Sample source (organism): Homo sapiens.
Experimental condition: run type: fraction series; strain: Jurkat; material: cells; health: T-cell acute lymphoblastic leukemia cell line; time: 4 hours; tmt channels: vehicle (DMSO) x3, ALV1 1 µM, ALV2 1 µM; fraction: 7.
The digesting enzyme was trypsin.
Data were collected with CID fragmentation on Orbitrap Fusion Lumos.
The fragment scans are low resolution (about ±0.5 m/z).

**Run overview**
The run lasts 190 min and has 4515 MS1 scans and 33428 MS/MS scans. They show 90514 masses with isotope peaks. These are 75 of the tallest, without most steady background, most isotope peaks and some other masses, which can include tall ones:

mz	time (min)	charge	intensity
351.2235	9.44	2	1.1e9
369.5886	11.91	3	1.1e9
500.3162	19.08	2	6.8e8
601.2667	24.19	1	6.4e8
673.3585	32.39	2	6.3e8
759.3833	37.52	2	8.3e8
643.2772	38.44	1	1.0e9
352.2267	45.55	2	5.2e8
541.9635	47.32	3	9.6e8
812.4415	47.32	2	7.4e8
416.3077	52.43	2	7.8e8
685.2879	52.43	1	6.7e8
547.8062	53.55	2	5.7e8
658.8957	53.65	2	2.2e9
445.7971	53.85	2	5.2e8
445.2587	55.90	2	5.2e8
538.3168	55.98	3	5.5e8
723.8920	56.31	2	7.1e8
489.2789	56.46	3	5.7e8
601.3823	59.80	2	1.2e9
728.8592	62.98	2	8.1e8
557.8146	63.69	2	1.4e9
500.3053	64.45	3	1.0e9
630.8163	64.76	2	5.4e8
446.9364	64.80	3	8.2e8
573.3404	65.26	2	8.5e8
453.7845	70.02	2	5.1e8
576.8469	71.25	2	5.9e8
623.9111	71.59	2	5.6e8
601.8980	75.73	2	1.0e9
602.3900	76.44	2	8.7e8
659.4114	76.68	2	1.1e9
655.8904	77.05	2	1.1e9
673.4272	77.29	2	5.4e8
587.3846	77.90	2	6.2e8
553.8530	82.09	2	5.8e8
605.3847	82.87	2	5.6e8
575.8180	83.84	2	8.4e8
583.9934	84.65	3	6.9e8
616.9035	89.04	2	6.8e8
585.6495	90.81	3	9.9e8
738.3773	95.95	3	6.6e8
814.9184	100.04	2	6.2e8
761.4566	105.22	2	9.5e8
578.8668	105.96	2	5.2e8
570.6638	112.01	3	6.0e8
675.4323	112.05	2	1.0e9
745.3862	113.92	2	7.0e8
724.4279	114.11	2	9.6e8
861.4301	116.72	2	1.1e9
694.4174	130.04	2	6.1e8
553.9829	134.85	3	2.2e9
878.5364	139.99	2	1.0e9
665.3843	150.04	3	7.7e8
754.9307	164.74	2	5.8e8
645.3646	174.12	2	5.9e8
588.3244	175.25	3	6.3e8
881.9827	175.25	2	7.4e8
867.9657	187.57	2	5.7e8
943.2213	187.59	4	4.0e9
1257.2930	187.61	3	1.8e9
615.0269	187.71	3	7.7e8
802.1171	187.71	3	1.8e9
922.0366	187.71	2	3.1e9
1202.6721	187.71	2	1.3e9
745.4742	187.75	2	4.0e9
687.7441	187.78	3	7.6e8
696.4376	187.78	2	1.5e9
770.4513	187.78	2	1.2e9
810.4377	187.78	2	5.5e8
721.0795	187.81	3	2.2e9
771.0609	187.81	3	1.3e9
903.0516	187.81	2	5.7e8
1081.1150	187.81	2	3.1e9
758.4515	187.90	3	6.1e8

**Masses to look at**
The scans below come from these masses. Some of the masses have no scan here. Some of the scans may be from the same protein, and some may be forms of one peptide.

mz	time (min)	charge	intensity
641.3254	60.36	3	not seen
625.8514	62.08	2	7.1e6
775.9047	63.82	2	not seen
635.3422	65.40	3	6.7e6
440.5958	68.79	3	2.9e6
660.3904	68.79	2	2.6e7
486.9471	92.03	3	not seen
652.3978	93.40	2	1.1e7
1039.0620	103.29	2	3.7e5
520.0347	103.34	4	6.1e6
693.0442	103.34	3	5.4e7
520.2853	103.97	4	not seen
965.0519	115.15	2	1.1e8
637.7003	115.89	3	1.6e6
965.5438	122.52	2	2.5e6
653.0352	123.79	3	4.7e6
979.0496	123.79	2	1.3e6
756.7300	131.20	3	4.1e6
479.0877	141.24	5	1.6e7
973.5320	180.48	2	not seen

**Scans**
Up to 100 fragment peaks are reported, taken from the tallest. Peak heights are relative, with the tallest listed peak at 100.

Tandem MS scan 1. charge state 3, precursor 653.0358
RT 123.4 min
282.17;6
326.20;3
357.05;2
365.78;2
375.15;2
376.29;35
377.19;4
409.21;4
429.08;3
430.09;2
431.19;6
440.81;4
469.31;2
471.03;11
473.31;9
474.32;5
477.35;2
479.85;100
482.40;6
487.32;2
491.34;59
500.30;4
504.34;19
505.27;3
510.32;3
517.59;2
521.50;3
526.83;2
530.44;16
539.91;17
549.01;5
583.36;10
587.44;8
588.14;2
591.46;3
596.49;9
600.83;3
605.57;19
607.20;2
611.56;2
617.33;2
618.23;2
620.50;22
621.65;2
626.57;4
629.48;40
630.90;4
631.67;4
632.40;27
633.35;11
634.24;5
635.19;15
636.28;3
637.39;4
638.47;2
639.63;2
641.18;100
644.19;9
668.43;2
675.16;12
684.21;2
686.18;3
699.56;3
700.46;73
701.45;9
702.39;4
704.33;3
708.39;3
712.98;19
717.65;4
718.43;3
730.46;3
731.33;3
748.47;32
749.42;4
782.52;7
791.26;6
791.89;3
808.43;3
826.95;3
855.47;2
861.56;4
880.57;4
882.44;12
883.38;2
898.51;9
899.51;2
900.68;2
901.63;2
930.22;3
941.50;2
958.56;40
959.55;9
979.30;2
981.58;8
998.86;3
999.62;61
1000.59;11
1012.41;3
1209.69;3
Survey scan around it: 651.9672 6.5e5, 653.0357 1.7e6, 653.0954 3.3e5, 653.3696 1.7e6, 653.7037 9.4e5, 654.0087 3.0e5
Candidate: (tmt)-DEILPTTPIS(fo)EQK(tmt)
Certainty: 90%
Protein: Small ribosomal subunit protein uS3 (RPS3, P23396)
Matched peaks:
y1 376.29
y1+i 377.19
y6-H2O^2 471.03
y6^2 479.85
y2-NH3 487.32
b7-H2O^2 491.34
b7^2 500.30
y2 504.34
y2+i 505.27
y7^2 530.44
b8-H2O^2 539.91
b3 587.44
b9-H2O^2 596.49
b9^2 605.57
y9-H2O^2 620.50
y9^2 629.48
y3 633.35
y3+i 634.24
b4 700.46
b4+i 701.45
y4 748.47
y4+i 749.42
y5 861.56
b6 898.51
b6+i 899.51
y6 958.56
y6+i 959.55
b7-H2O 981.58
b7 999.62
b7+i 1000.59
b9 1209.69

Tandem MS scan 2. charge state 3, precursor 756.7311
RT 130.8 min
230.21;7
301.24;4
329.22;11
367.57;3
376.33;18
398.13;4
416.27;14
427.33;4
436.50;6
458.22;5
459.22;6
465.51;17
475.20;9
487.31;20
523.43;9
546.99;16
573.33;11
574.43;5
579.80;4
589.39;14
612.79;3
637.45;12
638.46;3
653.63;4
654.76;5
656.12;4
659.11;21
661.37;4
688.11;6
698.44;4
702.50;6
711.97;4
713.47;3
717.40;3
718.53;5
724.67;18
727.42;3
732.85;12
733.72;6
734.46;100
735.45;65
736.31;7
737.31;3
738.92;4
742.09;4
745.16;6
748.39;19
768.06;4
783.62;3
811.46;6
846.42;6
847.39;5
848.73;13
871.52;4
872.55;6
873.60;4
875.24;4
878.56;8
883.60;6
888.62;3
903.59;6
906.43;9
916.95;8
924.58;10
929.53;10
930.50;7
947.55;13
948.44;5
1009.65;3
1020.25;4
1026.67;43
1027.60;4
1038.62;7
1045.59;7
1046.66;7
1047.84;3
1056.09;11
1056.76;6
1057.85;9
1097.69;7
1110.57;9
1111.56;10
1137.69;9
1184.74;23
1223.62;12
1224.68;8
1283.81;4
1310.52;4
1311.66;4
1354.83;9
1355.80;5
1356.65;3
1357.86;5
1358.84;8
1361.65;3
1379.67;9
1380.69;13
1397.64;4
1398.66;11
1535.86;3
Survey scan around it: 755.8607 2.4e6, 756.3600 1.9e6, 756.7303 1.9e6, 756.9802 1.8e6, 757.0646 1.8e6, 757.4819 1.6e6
Candidate: (tmt)-LDDC(cam)ITYISSHPNFK(tmt)
Certainty: 99%
Protein: Conserved oligomeric Golgi complex subunit 3 (COG3, Q96JB2)
Matched peaks:
y1 376.33
b2 458.22
y10^3 475.20
y2 or y7^2 523.43
b7-H2O^2 546.99
b3 573.33
b3+i 574.43
y8^2 579.80
y3 637.45
y3+i 638.46
y9^2 661.37
y10^2 711.97
y4-NH3 717.40
y4 734.46
b11^2 768.06
b5 846.42
y12^2 848.73
y5 871.52
y13^2 906.43
b6-H2O 929.53
b6-H2O+i 930.50
b6 947.55
b6+i 948.44
y7 1045.59
b7 1110.57
b8 1223.62
b8+i 1224.68
b10-H2O 1379.67
b10 1397.64
y11 1535.86

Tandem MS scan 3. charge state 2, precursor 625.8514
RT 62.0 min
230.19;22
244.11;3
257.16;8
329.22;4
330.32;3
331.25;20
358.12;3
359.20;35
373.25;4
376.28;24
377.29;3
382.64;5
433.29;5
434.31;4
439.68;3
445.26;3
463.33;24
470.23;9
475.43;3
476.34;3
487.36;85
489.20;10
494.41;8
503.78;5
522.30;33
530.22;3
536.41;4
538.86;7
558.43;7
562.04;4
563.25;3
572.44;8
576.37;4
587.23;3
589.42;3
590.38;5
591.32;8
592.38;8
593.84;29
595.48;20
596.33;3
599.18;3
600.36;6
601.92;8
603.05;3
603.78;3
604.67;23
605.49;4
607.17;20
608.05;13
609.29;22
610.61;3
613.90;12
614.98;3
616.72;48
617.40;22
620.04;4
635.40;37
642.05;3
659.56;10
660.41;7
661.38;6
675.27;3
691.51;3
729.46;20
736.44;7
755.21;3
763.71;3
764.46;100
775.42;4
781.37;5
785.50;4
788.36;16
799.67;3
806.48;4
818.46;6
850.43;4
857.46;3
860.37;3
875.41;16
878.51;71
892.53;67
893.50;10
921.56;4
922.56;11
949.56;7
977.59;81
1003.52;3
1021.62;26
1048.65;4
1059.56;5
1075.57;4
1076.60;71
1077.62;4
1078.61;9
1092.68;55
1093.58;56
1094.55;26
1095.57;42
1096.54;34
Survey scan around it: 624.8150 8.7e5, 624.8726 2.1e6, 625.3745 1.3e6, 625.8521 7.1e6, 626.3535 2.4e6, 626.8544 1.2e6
Candidate: (tmt)-EYIENVVR
Certainty: 99%
Protein: Sterile alpha motif domain-containing protein 9 (SAMD9, Q5K651)
Matched peaks:
a1 331.25
b1 359.20
y3 373.25
y4-NH3 470.23
y4 487.36
a2 494.41
b2 522.30
p-H2O^2 616.72
b3 635.40
y6 729.46
a4 736.44
b4 764.46
b5 878.51
y7 892.53
y7+i 893.50
a6 949.56
b6 977.59
a7 1048.65
b7-NH3 1059.56
b7 1076.60
b7+i 1077.62

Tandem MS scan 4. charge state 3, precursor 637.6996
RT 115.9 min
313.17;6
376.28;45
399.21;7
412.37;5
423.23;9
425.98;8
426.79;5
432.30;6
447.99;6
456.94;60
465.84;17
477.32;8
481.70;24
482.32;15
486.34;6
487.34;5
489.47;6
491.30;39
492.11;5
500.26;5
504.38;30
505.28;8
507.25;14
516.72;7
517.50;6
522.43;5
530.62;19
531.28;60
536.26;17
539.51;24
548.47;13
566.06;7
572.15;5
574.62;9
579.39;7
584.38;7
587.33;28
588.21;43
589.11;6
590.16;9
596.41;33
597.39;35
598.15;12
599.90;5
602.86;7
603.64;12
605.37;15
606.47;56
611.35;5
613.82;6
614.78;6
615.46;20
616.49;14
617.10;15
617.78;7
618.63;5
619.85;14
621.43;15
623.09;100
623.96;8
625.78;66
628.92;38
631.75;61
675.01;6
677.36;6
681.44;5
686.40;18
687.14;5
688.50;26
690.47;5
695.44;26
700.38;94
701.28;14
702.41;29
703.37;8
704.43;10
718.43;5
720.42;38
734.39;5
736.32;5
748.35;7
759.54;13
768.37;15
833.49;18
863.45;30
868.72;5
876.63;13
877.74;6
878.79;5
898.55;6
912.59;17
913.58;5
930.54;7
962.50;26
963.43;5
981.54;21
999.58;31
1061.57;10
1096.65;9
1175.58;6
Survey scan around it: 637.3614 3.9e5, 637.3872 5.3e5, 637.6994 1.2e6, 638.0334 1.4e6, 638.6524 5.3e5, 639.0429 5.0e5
Relative to scan 1, this peptide measures about 46.01 Da lighter. The peaks in common include scan 1's b3, b4, b6, y1 and y2. Shifted by that mass, divided by the ion's charge: that scan's y7^2 to 507.25, y9^2 to 606.47.
Candidate: (tmt)-DEILPTT(-h2o)PISEQK(tmt)
Certainty: 80%
Other possibilities: (tmt)-DEILPT(-h2o)TPISEQK(tmt) (prob. 10%)
The doubt is over which residue is modified.
Protein: Small ribosomal subunit protein uS3 (RPS3, P23396)
Matched peaks, taking the likeliest candidate:
y1 376.28
y6^2 465.84
b7-H2O^2 482.32
y2-H2O 486.34
b7^2 491.30
y2 504.38
y2+i 505.28
y7^2 507.25
b3 587.33
b9^2 596.41
y9^2 606.47
p-H2O^3 631.75
b11-H2O^2 695.44
b4 700.38
b4+i 701.28
y4-H2O 702.41
b11^2 704.43
y4 720.42
b12-H2O^2 759.54
b12^2 768.37
y5 833.49
b6 898.55
y6-H2O 912.59
y6-H2O+i 913.58
y6 930.54
b7 981.54
y8-H2O 1096.65

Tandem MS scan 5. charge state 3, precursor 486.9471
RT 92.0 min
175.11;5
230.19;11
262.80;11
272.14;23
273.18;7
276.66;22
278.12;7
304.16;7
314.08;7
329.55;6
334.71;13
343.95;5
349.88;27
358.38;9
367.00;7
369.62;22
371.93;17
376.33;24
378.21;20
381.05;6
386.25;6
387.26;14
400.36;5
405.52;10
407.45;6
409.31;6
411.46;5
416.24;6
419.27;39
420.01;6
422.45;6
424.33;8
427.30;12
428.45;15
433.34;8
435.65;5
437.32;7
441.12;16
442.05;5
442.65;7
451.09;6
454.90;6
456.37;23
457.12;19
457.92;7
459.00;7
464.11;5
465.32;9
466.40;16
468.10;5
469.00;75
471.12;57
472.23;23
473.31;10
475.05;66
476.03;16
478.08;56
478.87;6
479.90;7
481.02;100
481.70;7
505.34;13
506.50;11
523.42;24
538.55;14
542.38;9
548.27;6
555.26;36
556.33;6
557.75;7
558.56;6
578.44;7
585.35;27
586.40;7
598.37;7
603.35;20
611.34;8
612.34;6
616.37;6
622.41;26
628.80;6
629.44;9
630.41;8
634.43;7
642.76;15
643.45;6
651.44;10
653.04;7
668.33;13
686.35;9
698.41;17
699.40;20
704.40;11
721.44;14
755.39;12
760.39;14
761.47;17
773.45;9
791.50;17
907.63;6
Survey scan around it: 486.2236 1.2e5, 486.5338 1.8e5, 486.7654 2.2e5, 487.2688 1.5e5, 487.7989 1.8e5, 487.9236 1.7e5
Candidate: (tmt)-ILFTSLNHER
Certainty: 99%
Protein: Ataxin-10 (ATXN10, Q9UBB4)
Matched peaks:
y1 175.11
y2 304.16
y5^2 334.71
y6^2 378.21
y3 441.12
y3+i 442.05
b2 456.37
p-H2O^3 481.02
y4 555.26
y4+i 556.33
b8^2 578.44
b3-H2O 585.35
b3-H2O+i 586.40
b3 603.35
y5 668.33
b4 704.40
y6 755.39
b5 791.50

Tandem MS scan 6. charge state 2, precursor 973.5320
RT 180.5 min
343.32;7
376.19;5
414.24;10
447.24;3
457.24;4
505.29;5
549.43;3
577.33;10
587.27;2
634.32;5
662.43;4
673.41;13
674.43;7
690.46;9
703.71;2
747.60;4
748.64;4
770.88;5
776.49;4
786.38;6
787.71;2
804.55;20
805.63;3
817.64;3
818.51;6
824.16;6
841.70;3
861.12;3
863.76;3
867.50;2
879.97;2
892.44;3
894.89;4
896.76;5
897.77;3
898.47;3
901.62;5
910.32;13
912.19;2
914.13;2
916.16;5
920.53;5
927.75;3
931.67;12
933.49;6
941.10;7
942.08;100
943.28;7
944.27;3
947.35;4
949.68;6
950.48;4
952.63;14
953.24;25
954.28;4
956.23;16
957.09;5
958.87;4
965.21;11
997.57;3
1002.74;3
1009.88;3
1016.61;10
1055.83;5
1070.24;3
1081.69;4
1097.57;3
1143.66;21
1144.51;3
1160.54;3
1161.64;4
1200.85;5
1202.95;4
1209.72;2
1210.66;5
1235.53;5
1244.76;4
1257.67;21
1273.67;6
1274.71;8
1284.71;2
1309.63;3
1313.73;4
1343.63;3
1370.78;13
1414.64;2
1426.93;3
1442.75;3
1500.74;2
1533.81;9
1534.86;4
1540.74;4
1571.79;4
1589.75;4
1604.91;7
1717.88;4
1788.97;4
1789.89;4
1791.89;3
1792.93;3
Candidate: (tmt)-NLM(ox)VYMYLPEAK(tmt)
Certainty: 80%
Other possibilities: (tmt)-NLMVYM(ox)YLPEAK(tmt) (prob. 10%)
The doubt is over which residue is modified.
Protein: Cleavage and polyadenylation specificity factor subunit 1 (CPSF1, Q10570)
Matched peaks, taking the likeliest candidate:
y1 376.19
y2 447.24
b2 457.24
b3-NH3 587.27
y4 673.41
y6-H2O 931.67
y6 949.68
b6 997.57
b7-NH3 1143.66
b7-NH3+i 1144.51
b7 1160.54
b8 1273.67
b9 1370.78

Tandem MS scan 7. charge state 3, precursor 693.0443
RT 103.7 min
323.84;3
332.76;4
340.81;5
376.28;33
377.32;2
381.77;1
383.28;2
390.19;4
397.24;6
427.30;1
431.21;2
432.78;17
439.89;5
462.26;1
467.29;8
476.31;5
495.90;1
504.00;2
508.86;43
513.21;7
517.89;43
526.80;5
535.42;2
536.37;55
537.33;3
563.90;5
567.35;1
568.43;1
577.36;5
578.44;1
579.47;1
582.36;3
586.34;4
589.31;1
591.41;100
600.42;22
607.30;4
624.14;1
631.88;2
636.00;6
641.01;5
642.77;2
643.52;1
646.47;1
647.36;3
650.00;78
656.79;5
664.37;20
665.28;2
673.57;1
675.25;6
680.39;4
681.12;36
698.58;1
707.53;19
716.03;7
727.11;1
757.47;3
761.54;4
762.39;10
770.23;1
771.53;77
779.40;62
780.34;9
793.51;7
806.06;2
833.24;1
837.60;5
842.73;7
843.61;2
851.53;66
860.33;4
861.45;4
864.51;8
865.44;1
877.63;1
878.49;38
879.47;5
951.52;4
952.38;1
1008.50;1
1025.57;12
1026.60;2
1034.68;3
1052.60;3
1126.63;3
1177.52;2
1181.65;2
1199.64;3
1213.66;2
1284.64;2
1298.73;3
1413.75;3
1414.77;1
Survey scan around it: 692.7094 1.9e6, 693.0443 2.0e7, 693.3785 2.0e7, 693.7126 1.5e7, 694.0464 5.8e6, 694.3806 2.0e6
Candidate: (tmt)-HAELIASTFVDQC(cam)K(tmt)
Certainty: 99%
Protein: Ataxin-10 (ATXN10, Q9UBB4)
Matched peaks:
y3^2 332.76
b4^2 340.81
y1 376.28
y1+i 377.32
y4^2 390.19
b5^2 397.24
b6^2 432.78
y5^2 439.89
b7-H2O^2 467.29
b7^2 476.31
b8-H2O^2 517.89
b8^2 526.80
y2 536.37
y2+i 537.33
y7^2 563.90
b9-H2O^2 591.41
b9^2 600.42
y8^2 607.30
y9^2 642.77
y3-NH3 647.36
b10^2 650.00
y3 664.37
y3+i 665.28
b4 680.39
b11^2 707.53
y4-NH3 or b12-H2O^2 762.39
b12^2 771.53
y4 779.40
y4+i 780.34
b5 793.51
b13^2 851.53
y5-NH3 861.45
b6 864.51
b6+i 865.44
y5 878.49
y5+i 879.47
b7 951.52
b7+i 952.38
y6 1025.57
y6+i 1026.60
b8 1052.60
y7 1126.63
b9-H2O 1181.65
b9 1199.64
y8 1213.66
y9 1284.64
b10 1298.73
b11 1413.75
b11+i 1414.77

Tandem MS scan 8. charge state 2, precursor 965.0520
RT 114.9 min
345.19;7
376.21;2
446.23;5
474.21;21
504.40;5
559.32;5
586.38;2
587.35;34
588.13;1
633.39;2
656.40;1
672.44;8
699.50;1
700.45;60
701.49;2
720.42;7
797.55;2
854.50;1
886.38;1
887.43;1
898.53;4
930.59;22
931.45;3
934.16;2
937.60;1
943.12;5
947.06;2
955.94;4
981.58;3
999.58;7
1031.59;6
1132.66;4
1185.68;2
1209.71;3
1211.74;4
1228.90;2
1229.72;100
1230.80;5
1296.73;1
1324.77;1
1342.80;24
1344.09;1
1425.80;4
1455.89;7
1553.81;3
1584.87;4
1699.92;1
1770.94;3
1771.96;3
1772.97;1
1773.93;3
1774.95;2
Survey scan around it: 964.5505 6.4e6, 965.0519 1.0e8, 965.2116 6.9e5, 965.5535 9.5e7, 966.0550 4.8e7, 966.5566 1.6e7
Relative to scan 1, this peptide measures about 28.00 Da lighter. The peaks in common include that scan's b3, b4, b6, b7, b9, y1, y2 and y3. Shifted by that mass: that scan's y4 to 720.42, y6 to 930.59.
Candidate: (tmt)-DEILPTTPISEQK(tmt)
Certainty: 99%
Protein: Small ribosomal subunit protein uS3 (RPS3, P23396)
Matched peaks:
b1 345.19
y1 376.21
a2 446.23
b2 474.21
y2 504.40
a3 559.32
b3 587.35
y3 633.39
a4 672.44
b4 700.45
b4+i 701.49
y4 720.42
b6 898.53
y6 930.59
y6+i 931.45
b7-H2O 981.58
b7 999.58
y7 1031.59
y8 1132.66
b9 1209.71
y9-H2O 1211.74
y9 1229.72
y9+i 1230.80
b10 1296.73
y10-H2O 1324.77
y10 1342.80
b11 1425.80
y11 1455.89
b12 1553.81
y12 1584.87

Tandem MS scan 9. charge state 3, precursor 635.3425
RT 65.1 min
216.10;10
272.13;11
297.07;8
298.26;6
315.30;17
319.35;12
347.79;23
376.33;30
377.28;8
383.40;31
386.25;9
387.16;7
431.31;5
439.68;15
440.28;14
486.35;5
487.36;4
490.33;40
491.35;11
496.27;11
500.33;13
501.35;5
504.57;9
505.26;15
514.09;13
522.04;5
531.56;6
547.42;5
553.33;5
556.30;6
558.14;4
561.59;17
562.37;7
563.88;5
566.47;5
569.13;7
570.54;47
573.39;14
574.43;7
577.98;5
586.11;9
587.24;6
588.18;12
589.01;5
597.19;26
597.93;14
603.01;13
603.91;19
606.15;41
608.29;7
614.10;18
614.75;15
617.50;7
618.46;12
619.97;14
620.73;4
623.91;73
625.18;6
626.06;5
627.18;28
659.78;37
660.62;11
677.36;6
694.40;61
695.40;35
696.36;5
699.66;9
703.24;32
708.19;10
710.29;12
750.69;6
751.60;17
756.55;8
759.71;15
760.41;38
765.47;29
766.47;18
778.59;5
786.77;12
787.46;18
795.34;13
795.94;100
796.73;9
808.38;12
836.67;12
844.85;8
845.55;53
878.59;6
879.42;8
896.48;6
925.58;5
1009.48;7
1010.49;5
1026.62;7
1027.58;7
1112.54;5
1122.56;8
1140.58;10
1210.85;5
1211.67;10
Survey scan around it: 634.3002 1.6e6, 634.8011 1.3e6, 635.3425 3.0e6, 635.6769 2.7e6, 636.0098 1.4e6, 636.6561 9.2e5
Candidate: NTVANSPQTLLAGM(ox)NK(tmt)
Certainty: 99%
Protein: ATP-binding cassette sub-family E member 1 (ABCE1, P61221)
Matched peaks:
b2 216.10
b3 315.30
y3^2 319.35
y4^2 347.79
y1 376.33
y1+i 377.28
y5^2 383.40
b4 386.25
y2 490.33
y2+i 491.35
b5 500.33
b5+i 501.35
b10^2 514.09
b11-H2O^2 561.59
b11^2 570.54
b12^2 606.15
y10^2 659.78
y4-NH3 677.36
y4 694.40
y4+i 695.40
y11^2 703.24
b14^2 708.19
y5 765.47
y5+i 766.47
y13^2 or b8-NH3 795.34
y6 878.59
b9-NH3 896.48
b10 1026.62

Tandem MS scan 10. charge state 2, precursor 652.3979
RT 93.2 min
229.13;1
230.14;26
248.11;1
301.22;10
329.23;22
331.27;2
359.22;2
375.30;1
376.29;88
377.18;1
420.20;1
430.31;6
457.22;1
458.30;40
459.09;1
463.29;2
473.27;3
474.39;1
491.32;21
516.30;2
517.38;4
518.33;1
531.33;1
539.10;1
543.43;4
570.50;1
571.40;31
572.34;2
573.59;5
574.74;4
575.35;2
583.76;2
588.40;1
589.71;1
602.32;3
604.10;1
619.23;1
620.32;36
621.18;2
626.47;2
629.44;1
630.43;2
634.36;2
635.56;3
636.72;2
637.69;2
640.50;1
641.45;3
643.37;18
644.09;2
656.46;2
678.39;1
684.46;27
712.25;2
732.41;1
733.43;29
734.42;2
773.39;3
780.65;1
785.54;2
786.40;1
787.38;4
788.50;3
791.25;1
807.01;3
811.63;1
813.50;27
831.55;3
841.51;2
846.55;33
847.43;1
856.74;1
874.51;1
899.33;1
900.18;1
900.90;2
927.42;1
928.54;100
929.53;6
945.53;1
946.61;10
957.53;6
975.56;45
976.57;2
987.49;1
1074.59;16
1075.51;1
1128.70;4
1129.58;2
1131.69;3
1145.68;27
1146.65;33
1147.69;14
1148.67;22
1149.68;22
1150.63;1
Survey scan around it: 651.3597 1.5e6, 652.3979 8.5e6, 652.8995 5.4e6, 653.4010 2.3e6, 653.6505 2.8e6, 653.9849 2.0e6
Candidate: (tmt)-VELIEDK(tmt)
Certainty: 99%
Protein: Sterile alpha motif domain-containing protein 9 (SAMD9, Q5K651)
Matched peaks:
a1 301.22
b1 329.23
y1 376.29
y1+i 377.18
a2 430.31
b2 458.30
y2-H2O 473.27
y2-H2O+i 474.39
y2 491.32
a3 543.43
b3 571.40
b3+i 572.34
y3-H2O 602.32
y3 620.32
y3+i 621.18
p-H2O^2 643.37
b4 684.46
y4 733.43
y4+i 734.42
b5 813.50
y5 846.55
y5+i 847.43
b6 928.54
b6+i 929.53
y6-H2O 957.53
y6 975.56
y6+i 976.57

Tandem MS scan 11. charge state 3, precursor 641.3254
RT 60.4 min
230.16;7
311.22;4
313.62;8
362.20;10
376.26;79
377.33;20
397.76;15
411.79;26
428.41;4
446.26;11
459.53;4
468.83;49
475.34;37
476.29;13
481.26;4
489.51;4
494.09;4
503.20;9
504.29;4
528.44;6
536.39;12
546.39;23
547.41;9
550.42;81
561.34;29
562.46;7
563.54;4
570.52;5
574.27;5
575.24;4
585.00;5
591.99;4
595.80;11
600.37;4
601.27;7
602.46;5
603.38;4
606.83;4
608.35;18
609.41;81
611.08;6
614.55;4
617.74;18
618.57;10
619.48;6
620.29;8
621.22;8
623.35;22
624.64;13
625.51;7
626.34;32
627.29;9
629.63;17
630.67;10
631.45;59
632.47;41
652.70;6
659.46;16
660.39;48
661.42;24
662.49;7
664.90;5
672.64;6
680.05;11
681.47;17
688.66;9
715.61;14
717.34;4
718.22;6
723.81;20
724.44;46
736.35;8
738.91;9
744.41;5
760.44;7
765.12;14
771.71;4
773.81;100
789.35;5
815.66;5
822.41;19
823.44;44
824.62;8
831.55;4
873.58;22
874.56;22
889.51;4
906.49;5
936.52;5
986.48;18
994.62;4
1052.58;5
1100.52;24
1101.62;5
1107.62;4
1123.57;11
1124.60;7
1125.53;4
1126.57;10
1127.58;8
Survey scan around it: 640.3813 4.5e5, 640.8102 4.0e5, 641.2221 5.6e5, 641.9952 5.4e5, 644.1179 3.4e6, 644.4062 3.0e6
Candidate: (tmt)-HSGDPVNYYVDTAVR
Certainty: 99%
Protein: Small ribosomal subunit protein uS3 (RPS3, P23396)
Matched peaks:
b5^2 362.20
b6^2 411.79
y4 446.26
b7^2 468.83
b8^2 550.42
y5 561.34
y5+i 562.46
y10^2 600.37
b4-H2O 608.35
b4 626.34
b4+i 627.29
y6 660.39
y6+i 661.42
b10^2 681.47
b11^2 738.91
b12^2 789.35
b6 822.41
y7 823.44
y7+i 824.62
b14^2 874.56
b7 936.52
y8 986.48
y9 1100.52
y9+i 1101.62

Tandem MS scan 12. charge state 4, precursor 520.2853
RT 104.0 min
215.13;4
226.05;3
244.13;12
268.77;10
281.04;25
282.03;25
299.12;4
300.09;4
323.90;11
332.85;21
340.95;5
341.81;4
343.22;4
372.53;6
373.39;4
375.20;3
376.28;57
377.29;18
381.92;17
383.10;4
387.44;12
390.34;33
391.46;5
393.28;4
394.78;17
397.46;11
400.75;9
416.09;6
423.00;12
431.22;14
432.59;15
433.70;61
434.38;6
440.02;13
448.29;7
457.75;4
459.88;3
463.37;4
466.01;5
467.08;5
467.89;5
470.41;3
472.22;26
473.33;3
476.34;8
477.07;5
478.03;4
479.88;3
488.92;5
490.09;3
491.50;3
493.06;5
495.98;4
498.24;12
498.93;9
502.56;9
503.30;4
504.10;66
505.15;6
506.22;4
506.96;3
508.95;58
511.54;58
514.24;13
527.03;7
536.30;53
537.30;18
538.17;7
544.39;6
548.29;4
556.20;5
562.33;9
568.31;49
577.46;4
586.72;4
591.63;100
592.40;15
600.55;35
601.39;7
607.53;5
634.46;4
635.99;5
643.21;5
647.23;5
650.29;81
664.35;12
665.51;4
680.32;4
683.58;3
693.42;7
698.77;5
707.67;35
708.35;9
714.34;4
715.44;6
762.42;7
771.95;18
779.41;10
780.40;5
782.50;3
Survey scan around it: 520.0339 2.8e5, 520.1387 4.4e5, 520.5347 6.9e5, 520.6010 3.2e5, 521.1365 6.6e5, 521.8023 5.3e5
Candidate: (tmt)-HAELIASTFVDQC(cam)K(tmt) picked at isotope +1
Certainty: 99%
Protein: Ataxin-10 (ATXN10, Q9UBB4)
Matched peaks:
y2^2 268.77
y3^2 332.85
y1 376.28
y1+i 377.29
y4^2 390.34
b5^2 397.46
y5^2 440.02
b7^2 476.34
y2 536.30
y2+i 537.30
b9^2 600.55
b10^2 650.29
y3 664.35
y3+i 665.51
b4 680.32
b11^2 707.67
y4 779.41
y4+i 780.40

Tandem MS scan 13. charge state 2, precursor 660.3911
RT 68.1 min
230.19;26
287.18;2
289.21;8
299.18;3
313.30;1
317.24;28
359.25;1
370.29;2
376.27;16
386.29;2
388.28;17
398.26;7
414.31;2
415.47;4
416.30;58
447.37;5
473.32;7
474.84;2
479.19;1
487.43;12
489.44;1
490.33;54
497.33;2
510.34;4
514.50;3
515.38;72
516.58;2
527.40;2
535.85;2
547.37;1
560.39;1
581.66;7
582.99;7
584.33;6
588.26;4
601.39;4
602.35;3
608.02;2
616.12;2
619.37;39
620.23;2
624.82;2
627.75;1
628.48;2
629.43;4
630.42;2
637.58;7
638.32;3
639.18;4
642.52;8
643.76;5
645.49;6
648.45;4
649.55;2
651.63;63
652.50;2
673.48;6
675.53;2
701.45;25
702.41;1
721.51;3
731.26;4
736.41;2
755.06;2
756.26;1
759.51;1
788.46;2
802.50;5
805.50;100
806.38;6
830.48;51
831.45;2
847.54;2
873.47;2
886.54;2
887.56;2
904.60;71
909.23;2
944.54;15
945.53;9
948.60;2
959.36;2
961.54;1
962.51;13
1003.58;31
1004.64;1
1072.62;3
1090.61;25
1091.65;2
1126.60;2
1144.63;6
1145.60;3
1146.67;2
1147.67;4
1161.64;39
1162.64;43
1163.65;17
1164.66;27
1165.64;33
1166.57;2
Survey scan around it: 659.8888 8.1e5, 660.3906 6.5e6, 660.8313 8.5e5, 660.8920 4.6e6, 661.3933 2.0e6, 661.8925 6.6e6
Candidate: (tmt)-SVVWENK(tmt)
Certainty: 99%
Protein: Cleavage and polyadenylation specificity factor subunit 1 (CPSF1, Q10570)
Matched peaks:
a1 289.21
b1 317.24
y1 376.27
a2 388.28
b2-H2O 398.26
b2 416.30
y2-NH3 473.32
a3 487.43
y2 490.33
b3 515.38
b3+i 516.58
y3-H2O 601.39
y3 619.37
y3+i 620.23
p-H2O^2 651.63
a4 673.48
b4 701.45
b4+i 702.41
y4-NH3 788.46
a5 802.50
y4 805.50
y4+i 806.38
b5 830.48
b5+i 831.45
y5-NH3 887.56
y5 904.60
b6 944.54
b6+i 945.53
y6 1003.58
y6+i 1004.64

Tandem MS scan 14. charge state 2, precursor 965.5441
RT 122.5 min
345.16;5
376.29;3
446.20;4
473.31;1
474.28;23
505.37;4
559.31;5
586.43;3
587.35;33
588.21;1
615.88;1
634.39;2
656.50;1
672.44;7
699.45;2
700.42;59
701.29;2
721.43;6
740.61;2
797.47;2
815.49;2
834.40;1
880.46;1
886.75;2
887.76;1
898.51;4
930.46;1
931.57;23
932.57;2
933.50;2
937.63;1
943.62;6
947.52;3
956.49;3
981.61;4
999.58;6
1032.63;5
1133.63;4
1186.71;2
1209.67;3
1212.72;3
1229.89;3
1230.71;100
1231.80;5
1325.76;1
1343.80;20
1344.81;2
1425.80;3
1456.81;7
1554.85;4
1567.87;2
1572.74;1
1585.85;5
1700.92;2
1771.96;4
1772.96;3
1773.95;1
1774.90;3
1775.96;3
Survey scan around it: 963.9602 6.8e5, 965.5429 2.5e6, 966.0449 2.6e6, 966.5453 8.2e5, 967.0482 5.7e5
Relative to scan 8, the neutral mass is about 0.98 Da heavier. Shared peaks include scan 8's b2, b3, b4, b6, b7, b9, b11 and y1.
Candidate: (tmt)-DEILPTTPISEQ(deam)K(tmt)
Certainty: 99%
Protein: Small ribosomal subunit protein uS3 (RPS3, P23396)
Matched peaks:
b1 345.16
y1 376.29
a2 446.20
b2 474.28
y2 505.37
a3 559.31
b3 587.35
b3+i 588.21
y3 634.39
b4 700.42
b4+i 701.29
y4 721.43
b5 797.47
y5 834.40
b6 898.51
y6 931.57
y6+i 932.57
p-H2O^2 956.49
b7-H2O 981.61
b7 999.58
y7 1032.63
y8 1133.63
b9 1209.67
y9-H2O 1212.72
y9 1230.71
y9+i 1231.80
y10-H2O 1325.76
y10 1343.80
y10+i 1344.81
b11 1425.80
y11 1456.81
b12 1554.85
y12-H2O 1567.87
y12 1585.85

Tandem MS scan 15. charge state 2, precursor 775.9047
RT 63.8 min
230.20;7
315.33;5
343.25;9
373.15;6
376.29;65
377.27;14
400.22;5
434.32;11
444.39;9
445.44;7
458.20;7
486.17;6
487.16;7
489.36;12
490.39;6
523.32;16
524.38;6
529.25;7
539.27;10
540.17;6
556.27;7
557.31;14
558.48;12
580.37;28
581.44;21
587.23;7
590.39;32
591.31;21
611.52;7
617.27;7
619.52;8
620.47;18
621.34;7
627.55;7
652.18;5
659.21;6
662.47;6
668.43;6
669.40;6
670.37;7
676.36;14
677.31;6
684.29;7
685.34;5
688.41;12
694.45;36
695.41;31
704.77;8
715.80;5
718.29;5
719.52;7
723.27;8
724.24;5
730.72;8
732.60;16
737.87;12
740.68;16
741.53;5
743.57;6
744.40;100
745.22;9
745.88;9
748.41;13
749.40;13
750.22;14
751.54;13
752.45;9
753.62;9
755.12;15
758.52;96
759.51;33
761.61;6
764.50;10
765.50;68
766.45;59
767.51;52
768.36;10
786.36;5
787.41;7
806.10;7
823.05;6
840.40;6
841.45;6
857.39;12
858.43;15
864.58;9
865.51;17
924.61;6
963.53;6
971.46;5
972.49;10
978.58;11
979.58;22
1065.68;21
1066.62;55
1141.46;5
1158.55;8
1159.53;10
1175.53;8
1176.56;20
Candidate: AEGDISNVANGFK(tmt)
Certainty: 99%
Protein: Ataxin-10 (ATXN10, Q9UBB4)
Matched peaks:
a3 230.20
b4 373.15
y1 376.29
y1+i 377.27
a5 458.20
b5 486.17
y2 523.32
y2+i 524.38
y3 580.37
b7-H2O 669.40
b7-NH3 670.37
y4-H2O or y11^2 676.36
y4 694.45
y12^2 740.68
y5-NH3 748.41
y5 765.50
b8 786.36
b9-NH3 840.40
b9 857.39
y6 864.58
b10 971.46
y7 978.58
y8 1065.68
b12-NH3 1158.55
b12 1175.53

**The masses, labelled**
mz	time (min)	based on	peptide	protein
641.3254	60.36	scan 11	(tmt)-HSGDPVNYYVDTAVR	RPS3
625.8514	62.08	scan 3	(tmt)-EYIENVVR	SAMD9
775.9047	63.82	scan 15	AEGDISNVANGFK(tmt)	ATXN10
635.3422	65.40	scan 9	NTVANSPQTLLAGM(ox)NK(tmt)	ABCE1
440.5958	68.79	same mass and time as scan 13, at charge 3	(tmt)-SVVWENK(tmt)	CPSF1
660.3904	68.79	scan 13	(tmt)-SVVWENK(tmt)	CPSF1
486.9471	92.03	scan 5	(tmt)-ILFTSLNHER	ATXN10
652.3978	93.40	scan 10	(tmt)-VELIEDK(tmt)	SAMD9
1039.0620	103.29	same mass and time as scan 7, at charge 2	(tmt)-HAELIASTFVDQC(cam)K(tmt)	ATXN10
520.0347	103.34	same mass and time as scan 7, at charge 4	(tmt)-HAELIASTFVDQC(cam)K(tmt)	ATXN10
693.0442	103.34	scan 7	(tmt)-HAELIASTFVDQC(cam)K(tmt)	ATXN10
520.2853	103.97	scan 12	(tmt)-HAELIASTFVDQC(cam)K(tmt) picked at isotope +1	ATXN10
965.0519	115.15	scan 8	(tmt)-DEILPTTPISEQK(tmt)	RPS3
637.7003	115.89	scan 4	(tmt)-DEILPTT(-h2o)PISEQK(tmt) (site uncertain)	RPS3
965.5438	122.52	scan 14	(tmt)-DEILPTTPISEQ(deam)K(tmt)	RPS3
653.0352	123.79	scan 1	(tmt)-DEILPTTPIS(fo)EQK(tmt)	RPS3
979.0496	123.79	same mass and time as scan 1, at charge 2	(tmt)-DEILPTTPIS(fo)EQK(tmt)	RPS3
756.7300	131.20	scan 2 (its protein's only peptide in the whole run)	(tmt)-LDDC(cam)ITYISSHPNFK(tmt)	COG3 (rests on one peptide)
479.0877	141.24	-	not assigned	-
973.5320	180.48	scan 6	(tmt)-NLM(ox)VYMYLPEAK(tmt) (site uncertain)	CPSF1

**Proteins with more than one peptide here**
- Scans 1, 4, 8, 11 and 14: 2 peptides of Small ribosomal subunit protein uS3 (RPS3, P23396). These scans cover residues 159-173 and 215-227 of its 243 residues.
- Scans 3 and 10: 2 peptides of Sterile alpha motif domain-containing protein 9 (SAMD9, Q5K651). These scans cover residues 140-146 and 895-902 of its 1589 residues.
- Scans 5, 7, 12 and 15: 3 peptides of Ataxin-10 (ATXN10, Q9UBB4). These scans cover residues 180-189, 271-284 and 359-371 of its 475 residues.
- Scans 6 and 13: 2 peptides of Cleavage and polyadenylation specificity factor subunit 1 (CPSF1, Q10570). These scans cover residues 1277-1288 and 1327-1333 of its 1443 residues.